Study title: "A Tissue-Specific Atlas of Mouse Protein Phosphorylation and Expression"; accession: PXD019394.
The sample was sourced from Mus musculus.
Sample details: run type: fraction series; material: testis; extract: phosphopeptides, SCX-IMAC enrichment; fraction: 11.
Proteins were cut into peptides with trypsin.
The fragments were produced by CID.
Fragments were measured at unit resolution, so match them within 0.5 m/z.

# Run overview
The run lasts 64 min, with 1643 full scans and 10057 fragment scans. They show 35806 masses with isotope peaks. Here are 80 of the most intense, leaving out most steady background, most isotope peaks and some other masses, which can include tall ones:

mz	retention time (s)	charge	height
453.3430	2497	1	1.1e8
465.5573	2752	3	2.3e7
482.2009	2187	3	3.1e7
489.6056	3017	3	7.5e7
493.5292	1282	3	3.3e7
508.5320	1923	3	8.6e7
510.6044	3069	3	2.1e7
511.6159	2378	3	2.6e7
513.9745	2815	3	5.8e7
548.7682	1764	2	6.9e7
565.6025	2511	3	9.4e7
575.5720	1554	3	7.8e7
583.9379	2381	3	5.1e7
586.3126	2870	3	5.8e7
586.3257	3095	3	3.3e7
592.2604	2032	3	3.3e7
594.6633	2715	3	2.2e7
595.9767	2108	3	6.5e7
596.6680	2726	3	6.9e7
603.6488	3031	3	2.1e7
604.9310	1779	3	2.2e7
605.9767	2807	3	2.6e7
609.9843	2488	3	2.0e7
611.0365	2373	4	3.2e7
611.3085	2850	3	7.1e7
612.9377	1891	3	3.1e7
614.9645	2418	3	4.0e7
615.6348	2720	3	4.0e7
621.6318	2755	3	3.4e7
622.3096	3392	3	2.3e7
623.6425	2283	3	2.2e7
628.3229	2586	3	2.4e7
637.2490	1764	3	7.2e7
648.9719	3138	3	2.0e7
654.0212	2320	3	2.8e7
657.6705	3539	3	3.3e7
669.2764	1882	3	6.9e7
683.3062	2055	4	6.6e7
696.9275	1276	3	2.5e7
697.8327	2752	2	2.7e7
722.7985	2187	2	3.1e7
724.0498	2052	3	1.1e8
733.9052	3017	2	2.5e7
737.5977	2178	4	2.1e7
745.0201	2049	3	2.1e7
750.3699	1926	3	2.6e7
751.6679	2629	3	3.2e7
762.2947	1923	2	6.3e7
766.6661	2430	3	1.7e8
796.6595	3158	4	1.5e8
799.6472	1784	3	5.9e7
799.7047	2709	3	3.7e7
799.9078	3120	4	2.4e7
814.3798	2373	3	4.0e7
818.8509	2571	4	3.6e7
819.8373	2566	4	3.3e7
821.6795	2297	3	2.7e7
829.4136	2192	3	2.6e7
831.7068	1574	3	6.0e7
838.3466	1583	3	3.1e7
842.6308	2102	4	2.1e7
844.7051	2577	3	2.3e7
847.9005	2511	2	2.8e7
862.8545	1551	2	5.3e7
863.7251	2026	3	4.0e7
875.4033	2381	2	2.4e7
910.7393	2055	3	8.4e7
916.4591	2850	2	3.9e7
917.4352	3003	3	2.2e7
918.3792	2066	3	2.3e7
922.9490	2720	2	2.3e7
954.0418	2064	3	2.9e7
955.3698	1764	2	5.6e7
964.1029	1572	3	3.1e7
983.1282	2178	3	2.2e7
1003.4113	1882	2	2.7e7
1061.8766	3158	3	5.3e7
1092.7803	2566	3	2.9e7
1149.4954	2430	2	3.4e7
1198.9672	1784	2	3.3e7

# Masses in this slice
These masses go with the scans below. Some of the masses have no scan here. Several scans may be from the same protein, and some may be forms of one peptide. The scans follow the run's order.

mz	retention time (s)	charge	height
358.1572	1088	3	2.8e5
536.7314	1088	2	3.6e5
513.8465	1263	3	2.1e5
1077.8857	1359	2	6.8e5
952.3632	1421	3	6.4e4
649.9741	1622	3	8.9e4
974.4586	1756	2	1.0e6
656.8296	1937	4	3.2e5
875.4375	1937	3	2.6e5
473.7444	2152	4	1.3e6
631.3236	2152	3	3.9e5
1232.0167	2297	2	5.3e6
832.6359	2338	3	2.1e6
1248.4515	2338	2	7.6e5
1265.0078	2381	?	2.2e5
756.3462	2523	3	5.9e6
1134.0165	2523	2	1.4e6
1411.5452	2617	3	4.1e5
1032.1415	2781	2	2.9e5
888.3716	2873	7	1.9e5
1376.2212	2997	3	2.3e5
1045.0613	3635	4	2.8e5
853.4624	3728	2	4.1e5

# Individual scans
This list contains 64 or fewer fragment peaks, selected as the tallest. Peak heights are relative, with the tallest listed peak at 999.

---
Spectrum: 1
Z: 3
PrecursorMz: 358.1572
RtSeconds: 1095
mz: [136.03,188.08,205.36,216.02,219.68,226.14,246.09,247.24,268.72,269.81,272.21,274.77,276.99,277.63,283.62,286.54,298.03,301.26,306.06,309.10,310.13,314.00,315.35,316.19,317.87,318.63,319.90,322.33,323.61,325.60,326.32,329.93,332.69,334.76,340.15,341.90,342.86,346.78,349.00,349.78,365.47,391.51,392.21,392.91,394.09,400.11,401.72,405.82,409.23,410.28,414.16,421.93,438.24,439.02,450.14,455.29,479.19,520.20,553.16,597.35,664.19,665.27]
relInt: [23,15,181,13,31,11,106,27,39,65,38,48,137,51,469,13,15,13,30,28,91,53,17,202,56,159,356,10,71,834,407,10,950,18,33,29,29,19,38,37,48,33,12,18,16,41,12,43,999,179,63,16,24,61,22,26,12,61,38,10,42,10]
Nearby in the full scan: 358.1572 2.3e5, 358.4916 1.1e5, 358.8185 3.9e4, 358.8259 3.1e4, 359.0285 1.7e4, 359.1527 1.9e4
Identified fragments: 246.09 y2 +AR | 409.23 y3 +Y | 205.36 y3(2+) | 319.90 y7(3+) | 272.21 b2 +DR | 439.02 b3 +S(ph) | 268.72 b4(2+) +P | 664.19 b5 +Q | 332.69 b5(2+) | 414.16 b6(2+) +Y | 438.24 b4-H3PO4 | 219.68 b4-H3PO4(2+) | 283.62 b5-H3PO4(2+) | 325.60 prec-H3PO4(3+) | 136.03 imm. Y | 410.28 y3 isotope | 665.27 b5 isotope
Ranked matches:
- DRS(ph)PQYAR - 99%

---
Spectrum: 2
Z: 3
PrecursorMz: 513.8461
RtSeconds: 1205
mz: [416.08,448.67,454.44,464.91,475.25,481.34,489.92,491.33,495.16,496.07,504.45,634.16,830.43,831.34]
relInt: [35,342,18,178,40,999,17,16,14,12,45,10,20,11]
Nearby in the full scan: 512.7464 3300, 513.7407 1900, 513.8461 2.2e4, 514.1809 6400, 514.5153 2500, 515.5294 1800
Identified fragments: none made
Ranked matches: no confident match

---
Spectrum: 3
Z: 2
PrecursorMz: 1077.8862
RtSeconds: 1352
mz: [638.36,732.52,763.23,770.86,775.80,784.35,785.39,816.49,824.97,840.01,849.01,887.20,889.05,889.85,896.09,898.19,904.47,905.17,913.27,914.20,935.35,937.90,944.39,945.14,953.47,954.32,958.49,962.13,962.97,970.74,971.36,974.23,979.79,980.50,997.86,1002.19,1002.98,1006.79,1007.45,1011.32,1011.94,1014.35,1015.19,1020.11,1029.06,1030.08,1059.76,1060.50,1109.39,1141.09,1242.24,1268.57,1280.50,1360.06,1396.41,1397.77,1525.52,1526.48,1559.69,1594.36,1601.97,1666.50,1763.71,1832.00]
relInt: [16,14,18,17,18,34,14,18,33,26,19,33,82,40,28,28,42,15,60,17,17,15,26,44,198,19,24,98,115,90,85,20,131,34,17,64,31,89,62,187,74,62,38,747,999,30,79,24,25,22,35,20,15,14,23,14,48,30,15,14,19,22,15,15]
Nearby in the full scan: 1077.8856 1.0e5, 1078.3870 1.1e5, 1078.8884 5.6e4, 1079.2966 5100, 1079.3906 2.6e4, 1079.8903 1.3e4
Identified fragments: none made
Ranked matches: unidentified

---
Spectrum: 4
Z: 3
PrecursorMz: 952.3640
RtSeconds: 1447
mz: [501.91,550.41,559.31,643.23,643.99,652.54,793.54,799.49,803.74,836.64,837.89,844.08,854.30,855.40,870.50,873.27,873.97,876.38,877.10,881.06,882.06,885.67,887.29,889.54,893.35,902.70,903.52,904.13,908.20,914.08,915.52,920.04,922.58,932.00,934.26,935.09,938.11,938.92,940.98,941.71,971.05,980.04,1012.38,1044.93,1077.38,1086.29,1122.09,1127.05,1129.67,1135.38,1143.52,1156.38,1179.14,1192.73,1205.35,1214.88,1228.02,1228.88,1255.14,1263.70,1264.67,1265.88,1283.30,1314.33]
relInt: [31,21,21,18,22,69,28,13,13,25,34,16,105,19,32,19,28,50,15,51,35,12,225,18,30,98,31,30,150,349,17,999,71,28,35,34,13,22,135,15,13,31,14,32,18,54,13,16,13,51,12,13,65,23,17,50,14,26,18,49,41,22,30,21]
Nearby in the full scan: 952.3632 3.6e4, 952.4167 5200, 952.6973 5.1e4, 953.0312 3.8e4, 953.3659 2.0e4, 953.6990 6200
Identified fragments: 501.91 y10(2+) | 652.54 y13(2+) +GED | 793.54 y15(2+) +S(ph)D | 922.58 y17(2+) +EE | 980.04 y18(2+) +D | 1192.73 y21(2+) +DT(ph)E | 1263.70 y23(2+) +AA | 1179.14 y22-H3PO4(2+) | 920.04 prec-H3PO4(3+)
Ranked matches:
- NNTAADT(ph)EDEES(ph)DGEDRGGGTSGVRR - 70%
- NNTAADT(ph)EDEESDGEDRGGGTS(ph)GVRR - 10%
- none of these - 20%
Too few site-determining ions to place the modification firmly.

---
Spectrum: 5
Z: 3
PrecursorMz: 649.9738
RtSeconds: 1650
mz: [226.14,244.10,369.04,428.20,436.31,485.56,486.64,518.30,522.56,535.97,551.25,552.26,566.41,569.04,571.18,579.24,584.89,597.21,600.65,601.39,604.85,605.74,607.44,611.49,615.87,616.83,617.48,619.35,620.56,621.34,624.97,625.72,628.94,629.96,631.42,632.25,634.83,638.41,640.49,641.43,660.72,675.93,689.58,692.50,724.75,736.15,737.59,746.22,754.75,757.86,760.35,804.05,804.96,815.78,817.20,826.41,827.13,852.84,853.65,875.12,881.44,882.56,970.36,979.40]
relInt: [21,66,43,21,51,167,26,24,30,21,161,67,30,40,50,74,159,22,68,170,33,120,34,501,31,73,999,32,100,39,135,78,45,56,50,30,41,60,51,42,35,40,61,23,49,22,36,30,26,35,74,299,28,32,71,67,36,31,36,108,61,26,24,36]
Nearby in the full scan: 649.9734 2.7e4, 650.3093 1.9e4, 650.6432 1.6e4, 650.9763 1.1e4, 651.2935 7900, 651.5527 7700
Identified fragments: 244.10 y2 +PK | 619.35 y5 +PPT(ph) | 485.56 y8(2+) +PPR | 760.35 y14(2+) | 875.12 y16(2+) +TQ | 571.18 b6 | 979.40 b10 | 551.25 y16-H3PO4(3+) | 620.56 y17-H2O(3+) | 881.44 b10-H3PO4 | 804.05 b16-H3PO4(2+) | 601.39 b17(3+) or y5-H2O | 617.48 prec-H3PO4(3+) | 882.56 b10-H3PO4 isotope
Ranked matches:
- AKTQAAGPSS(ph)PPRPPT(ph)PK - 80%
- AKTQAAGPS(ph)SPPRPPT(ph)PK - 20%
Too few site-determining ions to place the modification firmly.

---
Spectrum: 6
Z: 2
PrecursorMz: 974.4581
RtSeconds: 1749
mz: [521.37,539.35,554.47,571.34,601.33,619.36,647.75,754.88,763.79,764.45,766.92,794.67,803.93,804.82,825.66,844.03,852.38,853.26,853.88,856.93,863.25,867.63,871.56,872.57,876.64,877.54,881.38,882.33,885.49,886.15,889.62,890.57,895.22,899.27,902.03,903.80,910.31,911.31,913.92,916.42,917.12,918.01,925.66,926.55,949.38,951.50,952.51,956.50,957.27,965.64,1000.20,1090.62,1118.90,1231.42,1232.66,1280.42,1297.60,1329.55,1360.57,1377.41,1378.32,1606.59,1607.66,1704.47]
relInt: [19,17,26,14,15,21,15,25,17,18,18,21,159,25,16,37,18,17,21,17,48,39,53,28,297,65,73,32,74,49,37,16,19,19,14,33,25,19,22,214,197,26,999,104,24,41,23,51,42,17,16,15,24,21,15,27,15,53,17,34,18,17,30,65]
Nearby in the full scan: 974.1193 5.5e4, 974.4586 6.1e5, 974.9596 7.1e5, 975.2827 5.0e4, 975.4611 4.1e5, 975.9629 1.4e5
Identified fragments: 619.36 y5 | 1377.41 y12 | 1329.55 b13 | 1704.47 b16 +PPT(ph) | 871.56 y8-H3PO4 | 881.38 b10-H3PO4 | 1231.42 b13-H3PO4 | 1606.59 b16-H3PO4 | 803.93 b16-H3PO4(2+) | 925.66 prec-H3PO4(2+) | 872.57 y8-H3PO4 isotope | 882.33 b10-H3PO4 isotope | 1378.32 y12 isotope
Ranked matches:
- AKTQAAGPSS(ph)PPRPPT(ph)PK - 75%
- AKTQAAGPS(ph)SPPRPPT(ph)PK - 10%
Too few site-determining ions to place the modification firmly.

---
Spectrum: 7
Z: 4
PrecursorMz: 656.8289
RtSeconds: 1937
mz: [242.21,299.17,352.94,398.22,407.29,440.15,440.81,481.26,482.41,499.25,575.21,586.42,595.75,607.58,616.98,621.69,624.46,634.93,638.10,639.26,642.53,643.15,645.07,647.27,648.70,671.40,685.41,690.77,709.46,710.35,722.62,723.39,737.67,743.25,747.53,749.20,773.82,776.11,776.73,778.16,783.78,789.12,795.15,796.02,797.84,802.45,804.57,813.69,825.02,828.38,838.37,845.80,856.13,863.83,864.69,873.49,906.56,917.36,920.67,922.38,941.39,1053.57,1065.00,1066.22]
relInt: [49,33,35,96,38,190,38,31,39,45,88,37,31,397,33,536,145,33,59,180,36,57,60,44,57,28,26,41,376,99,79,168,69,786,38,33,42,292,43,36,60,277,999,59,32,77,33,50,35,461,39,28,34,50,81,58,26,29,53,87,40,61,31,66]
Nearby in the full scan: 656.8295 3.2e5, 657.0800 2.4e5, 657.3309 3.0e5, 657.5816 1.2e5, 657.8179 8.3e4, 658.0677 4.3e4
Identified fragments: 685.41 y6 | 440.15 y8(2+) +PP | 723.39 y13(2+) | 920.67 y16(2+) +ITT(ph) | 709.46 y19(3+) +GND | 743.25 y20(3+) +T | 776.11 y21(3+) +V | 795.15 y22(3+) +G | 828.38 y23(3+) +V | 242.21 b3 +AAV | 299.17 b4 +G | 398.22 b5 +V | 499.25 b6 +T | 922.38 b18(2+) | 1065.00 y20-H3PO4(2+) | 789.12 y22-H2O(3+) | 481.26 b6-H2O | 639.26 b13(2+) or b14-H3PO4(2+)
Ranked matches:
- AAVGVTGNDITT(ph)PPNKEPPPSPEKK - 70%
- AAVGVTGNDIT(ph)TPPNKEPPPSPEKK - 25%
Too few site-determining ions to place the modification firmly.

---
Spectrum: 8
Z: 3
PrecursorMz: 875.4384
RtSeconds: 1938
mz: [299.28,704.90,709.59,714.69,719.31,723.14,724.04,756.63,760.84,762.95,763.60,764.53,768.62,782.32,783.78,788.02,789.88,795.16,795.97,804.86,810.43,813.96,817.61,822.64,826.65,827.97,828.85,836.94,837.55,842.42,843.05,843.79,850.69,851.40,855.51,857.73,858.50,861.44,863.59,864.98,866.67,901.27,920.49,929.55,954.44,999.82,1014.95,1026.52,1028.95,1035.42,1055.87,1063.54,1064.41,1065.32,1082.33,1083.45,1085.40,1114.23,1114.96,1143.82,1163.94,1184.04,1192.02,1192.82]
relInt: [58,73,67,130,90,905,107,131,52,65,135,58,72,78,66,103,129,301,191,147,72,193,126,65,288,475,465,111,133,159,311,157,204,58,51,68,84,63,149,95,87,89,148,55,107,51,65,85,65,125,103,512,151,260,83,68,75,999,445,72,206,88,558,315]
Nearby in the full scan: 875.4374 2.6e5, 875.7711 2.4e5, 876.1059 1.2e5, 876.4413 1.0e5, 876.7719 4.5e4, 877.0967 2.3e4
Identified fragments: 714.69 y12(2+) | 762.95 y13(2+) +P | 920.49 y16(2+) +ITT | 1035.42 y18(2+) +ND | 1063.54 y19(2+) +G | 709.59 y19(3+) | 1114.23 y20(2+) +T | 1163.94 y21(2+) +V | 1192.02 y22(2+) +G | 795.16 y22(3+) | 299.28 b4 | 704.90 b15(2+) | 861.44 y8-H3PO4 | 1065.32 y20-H3PO4(2+) | 1114.96 y21-H3PO4(2+) | 843.05 prec-H3PO4(3+)
Ranked matches:
- AAVGVTGNDITTPPNKEPPPS(ph)PEKK - 75%
- AAVGVTGNDITT(ph)PPNKEPPPSPEKK - 25%
Too few site-determining ions to place the modification firmly.

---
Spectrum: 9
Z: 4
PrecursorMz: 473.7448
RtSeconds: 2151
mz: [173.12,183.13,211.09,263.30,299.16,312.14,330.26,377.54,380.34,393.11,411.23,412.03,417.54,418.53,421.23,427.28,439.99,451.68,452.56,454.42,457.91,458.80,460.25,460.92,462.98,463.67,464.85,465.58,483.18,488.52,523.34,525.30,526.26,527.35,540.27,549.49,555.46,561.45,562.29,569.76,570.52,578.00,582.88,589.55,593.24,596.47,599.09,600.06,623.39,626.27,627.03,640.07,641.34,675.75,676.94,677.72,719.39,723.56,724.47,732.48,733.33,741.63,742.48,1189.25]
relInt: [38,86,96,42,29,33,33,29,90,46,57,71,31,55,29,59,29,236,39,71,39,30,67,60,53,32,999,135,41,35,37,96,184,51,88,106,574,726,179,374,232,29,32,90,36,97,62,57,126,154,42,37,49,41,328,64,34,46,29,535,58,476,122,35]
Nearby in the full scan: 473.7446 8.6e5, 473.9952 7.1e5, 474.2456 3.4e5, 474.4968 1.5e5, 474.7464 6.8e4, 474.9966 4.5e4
Identified fragments: 525.30 y4 | 263.30 y4(2+) | 596.47 y5 +A | 457.91 y8(2+) +C(cam)GT | 526.26 y9(2+) +H | 380.34 y10(3+) +S | 626.27 y11(2+) +L | 676.94 y12(2+) +T | 451.68 y12(3+) | 741.63 y13(2+) +E | 211.09 b2 +PI | 312.14 b3 +T | 411.23 b4 +V | 540.27 b5 +E | 641.34 b6 +T | 732.48 y13-H2O(2+) | 555.46 y15-H2O(3+) | 623.39 b6-H2O | 589.55 b11-H2O(2+) | 183.13 a2 | 569.76 y10(2+) or b10(2+)
Ranked matches:
- PITVETLSHC(cam)GTASYKK - 99%

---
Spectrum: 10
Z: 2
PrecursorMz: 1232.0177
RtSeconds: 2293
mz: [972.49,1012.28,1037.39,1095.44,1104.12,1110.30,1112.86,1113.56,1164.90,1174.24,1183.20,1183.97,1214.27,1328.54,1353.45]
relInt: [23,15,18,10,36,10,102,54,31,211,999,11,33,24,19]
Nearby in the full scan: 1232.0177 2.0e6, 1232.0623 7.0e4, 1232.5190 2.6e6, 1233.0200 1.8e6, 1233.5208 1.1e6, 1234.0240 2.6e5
Identified fragments: 1037.39 y9 | 972.49 y19(2+) | 1112.86 y22(2+) +PAL | 1104.12 y22-H2O(2+) | 1012.28 b11-H3PO4 | 1328.54 b15-H3PO4 | 1183.20 prec-H3PO4(2+)
Ranked matches:
- AS(ph)PALGSGHHDGSGDSLEMSSLDR - 55%
- none of these - 45%

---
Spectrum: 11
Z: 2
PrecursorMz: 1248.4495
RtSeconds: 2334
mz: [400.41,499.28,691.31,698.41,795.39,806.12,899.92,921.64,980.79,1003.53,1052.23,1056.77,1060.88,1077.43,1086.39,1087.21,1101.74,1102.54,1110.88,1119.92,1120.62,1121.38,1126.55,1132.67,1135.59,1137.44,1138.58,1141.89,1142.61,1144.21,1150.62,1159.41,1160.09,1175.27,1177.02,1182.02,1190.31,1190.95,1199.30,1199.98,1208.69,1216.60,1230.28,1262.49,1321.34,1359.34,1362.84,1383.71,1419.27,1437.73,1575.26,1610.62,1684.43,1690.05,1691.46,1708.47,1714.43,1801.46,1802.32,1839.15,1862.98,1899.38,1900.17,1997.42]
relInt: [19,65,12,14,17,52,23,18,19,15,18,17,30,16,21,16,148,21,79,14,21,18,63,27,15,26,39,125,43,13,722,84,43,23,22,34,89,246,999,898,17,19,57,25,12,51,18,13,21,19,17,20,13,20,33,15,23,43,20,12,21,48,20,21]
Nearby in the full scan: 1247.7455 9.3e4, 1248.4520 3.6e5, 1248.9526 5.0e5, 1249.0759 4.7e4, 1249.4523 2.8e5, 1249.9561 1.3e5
Identified fragments: 691.31 y6 | 806.12 y7 +D | 1137.44 y10 +SED | 1997.42 y16 | 499.28 b4 | 1359.34 b10 | 1120.62 y10-NH3 | 1899.38 y16-H3PO4 | 1060.88 b18-H3PO4(2+) | 1126.55 b19-H3PO4(2+) | 1199.30 prec-H3PO4(2+)
Ranked matches:
- KRVDS(ph)ES(ph)DS(ph)DSEDDINSVMK - 90%

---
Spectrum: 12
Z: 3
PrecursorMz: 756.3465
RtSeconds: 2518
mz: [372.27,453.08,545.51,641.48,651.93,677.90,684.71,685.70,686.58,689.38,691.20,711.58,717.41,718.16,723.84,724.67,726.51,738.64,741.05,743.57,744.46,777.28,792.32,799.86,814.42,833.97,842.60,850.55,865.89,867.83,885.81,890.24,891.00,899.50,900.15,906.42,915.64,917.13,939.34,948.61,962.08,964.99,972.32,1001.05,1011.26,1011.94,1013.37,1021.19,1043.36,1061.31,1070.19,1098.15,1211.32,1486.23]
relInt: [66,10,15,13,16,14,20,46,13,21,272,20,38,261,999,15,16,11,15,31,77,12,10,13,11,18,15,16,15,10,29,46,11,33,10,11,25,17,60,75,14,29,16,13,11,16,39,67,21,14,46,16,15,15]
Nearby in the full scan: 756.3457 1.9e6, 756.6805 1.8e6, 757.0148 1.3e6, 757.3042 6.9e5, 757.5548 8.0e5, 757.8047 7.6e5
Identified fragments: 372.27 y3 +PKK | 689.38 y6 +FGI | 1013.37 y17(2+) | 1070.19 y18(2+) +I | 743.57 y13-H3PO4(2+) | 1021.19 y18-H3PO4(2+) | 939.34 b16-H2O(2+) | 723.84 prec-H3PO4(3+)
Ranked matches:
- KIVETINS(ph)DS(ph)DSEFGIPKK - 65%
- KIVETINS(ph)DSDS(ph)EFGIPKK - 30%
- KIVETINSDS(ph)DS(ph)EFGIPKK - 5%
Too few site-determining ions to place the modification firmly.

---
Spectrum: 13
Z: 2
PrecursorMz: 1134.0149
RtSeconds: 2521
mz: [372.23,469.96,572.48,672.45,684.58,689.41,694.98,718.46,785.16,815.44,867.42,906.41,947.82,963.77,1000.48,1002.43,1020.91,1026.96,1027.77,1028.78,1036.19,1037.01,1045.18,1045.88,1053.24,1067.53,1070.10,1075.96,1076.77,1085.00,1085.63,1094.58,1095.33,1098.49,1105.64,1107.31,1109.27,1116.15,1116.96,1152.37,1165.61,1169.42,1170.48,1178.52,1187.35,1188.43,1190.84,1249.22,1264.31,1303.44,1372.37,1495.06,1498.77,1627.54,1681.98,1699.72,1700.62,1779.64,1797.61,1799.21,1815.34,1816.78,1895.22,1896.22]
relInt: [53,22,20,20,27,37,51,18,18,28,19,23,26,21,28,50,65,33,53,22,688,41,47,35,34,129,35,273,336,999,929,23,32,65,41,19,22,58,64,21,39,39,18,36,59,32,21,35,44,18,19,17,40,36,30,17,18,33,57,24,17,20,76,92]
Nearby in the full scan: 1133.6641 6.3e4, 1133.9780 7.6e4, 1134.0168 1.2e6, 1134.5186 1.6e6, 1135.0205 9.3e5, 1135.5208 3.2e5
Identified fragments: 372.23 y3 +PKK | 689.41 y6 +FGI | 1070.10 y18(2+) | 684.58 b6 | 1000.48 b9 +NSD | 672.45 y6-NH3 | 1002.43 y9-H3PO4 | 1169.42 y10-H3PO4 | 1699.72 y15-H3PO4 | 1779.64 y15-H2O | 1020.91 y18-H3PO4(2+) | 867.42 b8-H2O | 1627.54 b14-H3PO4 | 1085.00 prec-H3PO4(2+) | 1170.48 y10-H3PO4 isotope | 1700.62 y15-H3PO4 isotope
Ranked matches:
- KIVETINSDS(ph)DS(ph)EFGIPKK - 55%
- KIVETINS(ph)DS(ph)DSEFGIPKK - 20%
- KIVETINS(ph)DSDS(ph)EFGIPKK - 20%
Too few site-determining ions to place the modification firmly.

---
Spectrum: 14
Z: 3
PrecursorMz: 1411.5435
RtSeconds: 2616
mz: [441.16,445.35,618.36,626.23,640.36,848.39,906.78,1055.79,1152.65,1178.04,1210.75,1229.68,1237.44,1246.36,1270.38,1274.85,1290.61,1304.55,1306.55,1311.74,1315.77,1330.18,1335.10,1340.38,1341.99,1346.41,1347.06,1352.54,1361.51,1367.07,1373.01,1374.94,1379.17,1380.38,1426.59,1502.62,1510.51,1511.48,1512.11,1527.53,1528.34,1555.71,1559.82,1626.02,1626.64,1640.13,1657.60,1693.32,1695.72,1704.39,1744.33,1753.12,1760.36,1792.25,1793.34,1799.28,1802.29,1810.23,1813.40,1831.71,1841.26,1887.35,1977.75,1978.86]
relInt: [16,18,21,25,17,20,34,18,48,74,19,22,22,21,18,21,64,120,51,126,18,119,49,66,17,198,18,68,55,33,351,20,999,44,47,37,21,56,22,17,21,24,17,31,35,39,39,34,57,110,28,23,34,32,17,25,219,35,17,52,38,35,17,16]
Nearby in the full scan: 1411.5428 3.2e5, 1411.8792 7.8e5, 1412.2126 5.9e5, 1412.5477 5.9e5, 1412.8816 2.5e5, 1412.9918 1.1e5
Identified fragments: 618.36 y5 | 1511.48 y12 | 1626.64 y13 +D | 906.78 y15(2+) +AD | 1274.85 y21(2+) | 1802.29 y30(2+) | 1426.59 b13 | 1555.71 b14 +E | 1831.71 b16 +EF | 1361.51 b24(2+) | 1502.62 b26(2+) +S(ph)D | 1528.34 y13-H3PO4 | 1152.65 y20-H3PO4(2+) | 1290.61 y22-H3PO4(2+) | 1640.13 y28-H3PO4(2+) | 1704.39 y29-H3PO4(2+) | 1753.12 y30-H3PO4(2+) | 1311.74 y34-H3PO4(3+) | 1237.44 b22-H2O(2+) | 1352.54 b24-H2O(2+) | 1799.28 b31-H2O(2+) | 1887.35 b33-H3PO4(2+) | 1330.18 b35-H3PO4(3+) or y22-H2O(2+) | 1379.17 prec-H3PO4(3+)
Ranked matches:
- MAGQEIPEEGREVEEFSEEEDADDS(ph)DDS(ph)EAEKQSQK - 70%
- MAGQEIPEEGREVEEFSEEEDADDS(ph)DDSEAEKQS(ph)QK - 10%
- none of these - 20%
Too few site-determining ions to place the modification firmly.

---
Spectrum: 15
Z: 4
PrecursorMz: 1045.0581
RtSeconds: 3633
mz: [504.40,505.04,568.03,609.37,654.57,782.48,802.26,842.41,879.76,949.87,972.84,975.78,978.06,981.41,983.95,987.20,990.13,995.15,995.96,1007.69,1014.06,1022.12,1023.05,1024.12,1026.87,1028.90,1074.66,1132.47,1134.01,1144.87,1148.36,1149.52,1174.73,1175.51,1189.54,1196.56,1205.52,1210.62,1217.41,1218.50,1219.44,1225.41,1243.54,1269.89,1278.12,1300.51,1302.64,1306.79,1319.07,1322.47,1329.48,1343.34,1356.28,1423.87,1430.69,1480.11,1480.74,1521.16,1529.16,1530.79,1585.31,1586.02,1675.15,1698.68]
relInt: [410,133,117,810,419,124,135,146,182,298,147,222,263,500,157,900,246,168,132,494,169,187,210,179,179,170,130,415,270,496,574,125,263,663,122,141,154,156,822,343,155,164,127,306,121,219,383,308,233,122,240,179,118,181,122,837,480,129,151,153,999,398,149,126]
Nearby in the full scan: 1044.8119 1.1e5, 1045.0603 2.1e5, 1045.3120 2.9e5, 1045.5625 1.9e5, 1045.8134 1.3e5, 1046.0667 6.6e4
Identified fragments: 654.57 y6 | 782.48 y7 +Q | 1007.69 y10 +PGA | 504.40 y10(2+) | 609.37 y12(2+) +PL | 1210.62 y23(2+) | 1430.69 y27(2+) | 1134.01 y32(3+) | 1205.52 b11 | 1530.79 b14 +LPD | 983.95 b18(2+) | 1189.54 b22(2+) | 1302.64 b24(2+) +LI | 1480.74 b27(2+) +QDI | 1529.16 b28(2+) +P | 1586.02 b29(2+) +L | 1698.68 b32(2+) +PGA | 1175.51 b33(3+) +Q | 1306.79 b37(3+) | 1014.06 y19(2+) or b28-H2O(3+)
Ranked matches:
- NAQ(deam)HVEVESIPLPDMPHAPSNILIQDIPLPGAQPPSILK - 35%
- N(deam)AQHVEVESIPLPDMPHAPSNILIQDIPLPGAQPPSILK - 30%
- NAQHVEVESIPLPDMPHAPSN(deam)ILIQDIPLPGAQPPSILK - 5%
- none of these - 30%
Too few site-determining ions to place the modification firmly.

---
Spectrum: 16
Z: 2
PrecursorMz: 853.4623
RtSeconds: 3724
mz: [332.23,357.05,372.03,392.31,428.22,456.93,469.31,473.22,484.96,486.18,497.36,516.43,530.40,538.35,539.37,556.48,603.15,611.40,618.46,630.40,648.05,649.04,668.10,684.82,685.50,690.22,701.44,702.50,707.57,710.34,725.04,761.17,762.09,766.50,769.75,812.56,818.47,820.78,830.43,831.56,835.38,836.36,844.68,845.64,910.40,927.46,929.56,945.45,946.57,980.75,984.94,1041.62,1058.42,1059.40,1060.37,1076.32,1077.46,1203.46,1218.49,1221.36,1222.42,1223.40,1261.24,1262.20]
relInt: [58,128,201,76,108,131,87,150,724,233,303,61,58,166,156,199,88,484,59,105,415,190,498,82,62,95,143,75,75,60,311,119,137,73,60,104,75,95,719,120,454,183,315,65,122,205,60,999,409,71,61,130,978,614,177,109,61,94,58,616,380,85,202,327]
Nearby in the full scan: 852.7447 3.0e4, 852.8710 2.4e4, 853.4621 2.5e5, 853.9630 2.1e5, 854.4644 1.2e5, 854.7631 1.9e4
Identified fragments: 332.23 y3 +GKK | 701.44 y7 | 830.43 y8 +E | 945.45 y9 +D | 473.22 y9(2+) | 1058.42 y10 +L | 1221.36 y11 +Y | 611.40 y11(2+) | 668.10 y12(2+) +L | 372.03 b3 +(pyro)-QFL | 484.96 b4 +L | 648.05 b5 +Y | 761.17 b6 +L | 1076.32 b9 +DEA | 1261.24 b11 +NA | 1203.46 y11-H2O | 844.68 prec-H2O(2+) | 649.04 b5 isotope | 702.50 y7 isotope | 831.56 y8 isotope | 946.57 y9 isotope | 1059.40 y10 isotope | 1077.46 b9 isotope | 1222.42 y11 isotope
Ranked matches:
- (pyro)-QFLLYLDEANALGKK - 99%

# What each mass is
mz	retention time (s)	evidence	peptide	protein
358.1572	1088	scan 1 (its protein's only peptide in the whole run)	DRS(ph)PQYAR	BC022960 protein (Q8R1X0) (rests on one peptide)
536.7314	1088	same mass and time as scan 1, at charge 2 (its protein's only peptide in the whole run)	DRS(ph)PQYAR	BC022960 protein (Q8R1X0) (rests on one peptide)
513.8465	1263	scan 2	unknown	-
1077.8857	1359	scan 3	unknown	-
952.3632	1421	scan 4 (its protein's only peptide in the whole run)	NNTAADT(ph)EDEES(ph)DGEDRGGGTSGVRR (site uncertain)	a variant or close relative of Nipbl (rests on one peptide)
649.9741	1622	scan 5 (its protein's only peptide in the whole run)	AKTQAAGPSS(ph)PPRPPT(ph)PK (site uncertain)	Xrcc1 (rests on one peptide)
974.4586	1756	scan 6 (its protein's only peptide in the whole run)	AKTQAAGPSS(ph)PPRPPT(ph)PK (site uncertain)	Xrcc1 (rests on one peptide)
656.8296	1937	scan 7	AAVGVTGNDITT(ph)PPNKEPPPSPEKK (site uncertain)	Map4
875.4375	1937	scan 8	AAVGVTGNDITTPPNKEPPPS(ph)PEKK (site uncertain)	Map4
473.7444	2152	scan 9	PITVETLSHC(cam)GTASYKK	Lpin2
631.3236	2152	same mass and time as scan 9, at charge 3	PITVETLSHC(cam)GTASYKK	Lpin2
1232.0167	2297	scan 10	AS(ph)PALGSGHHDGSGDSLEMSSLDR (uncertain)	Tomm70, if the peptide is right
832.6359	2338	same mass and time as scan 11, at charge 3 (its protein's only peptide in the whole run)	KRVDS(ph)ES(ph)DS(ph)DSEDDINSVMK	Nipbl (rests on one peptide)
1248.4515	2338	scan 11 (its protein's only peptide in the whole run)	KRVDS(ph)ES(ph)DS(ph)DSEDDINSVMK	Nipbl (rests on one peptide)
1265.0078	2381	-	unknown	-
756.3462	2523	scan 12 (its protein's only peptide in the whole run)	KIVETINS(ph)DS(ph)DSEFGIPKK (site uncertain)	Top2b (rests on one peptide)
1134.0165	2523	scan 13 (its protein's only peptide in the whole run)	KIVETINSDS(ph)DS(ph)EFGIPKK (site uncertain)	Top2b (rests on one peptide)
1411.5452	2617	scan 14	MAGQEIPEEGREVEEFSEEEDADDS(ph)DDS(ph)EAEKQSQK (site uncertain)	Wbp11
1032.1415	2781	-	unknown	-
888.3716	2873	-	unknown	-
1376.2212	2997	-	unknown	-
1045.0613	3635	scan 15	NAQ(deam)HVEVESIPLPDMPHAPSNILIQDIPLPGAQPPSILK (only a guess)	Wbp11, if the peptide is right
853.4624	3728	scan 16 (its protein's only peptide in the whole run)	(pyro)-QFLLYLDEANALGKK	Gtf2h5 (rests on one peptide)

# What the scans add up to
- Scans 4 and 11: 2 peptides of Nipped-B-like protein (Nipbl, Q6KCD5) or of its close relatives.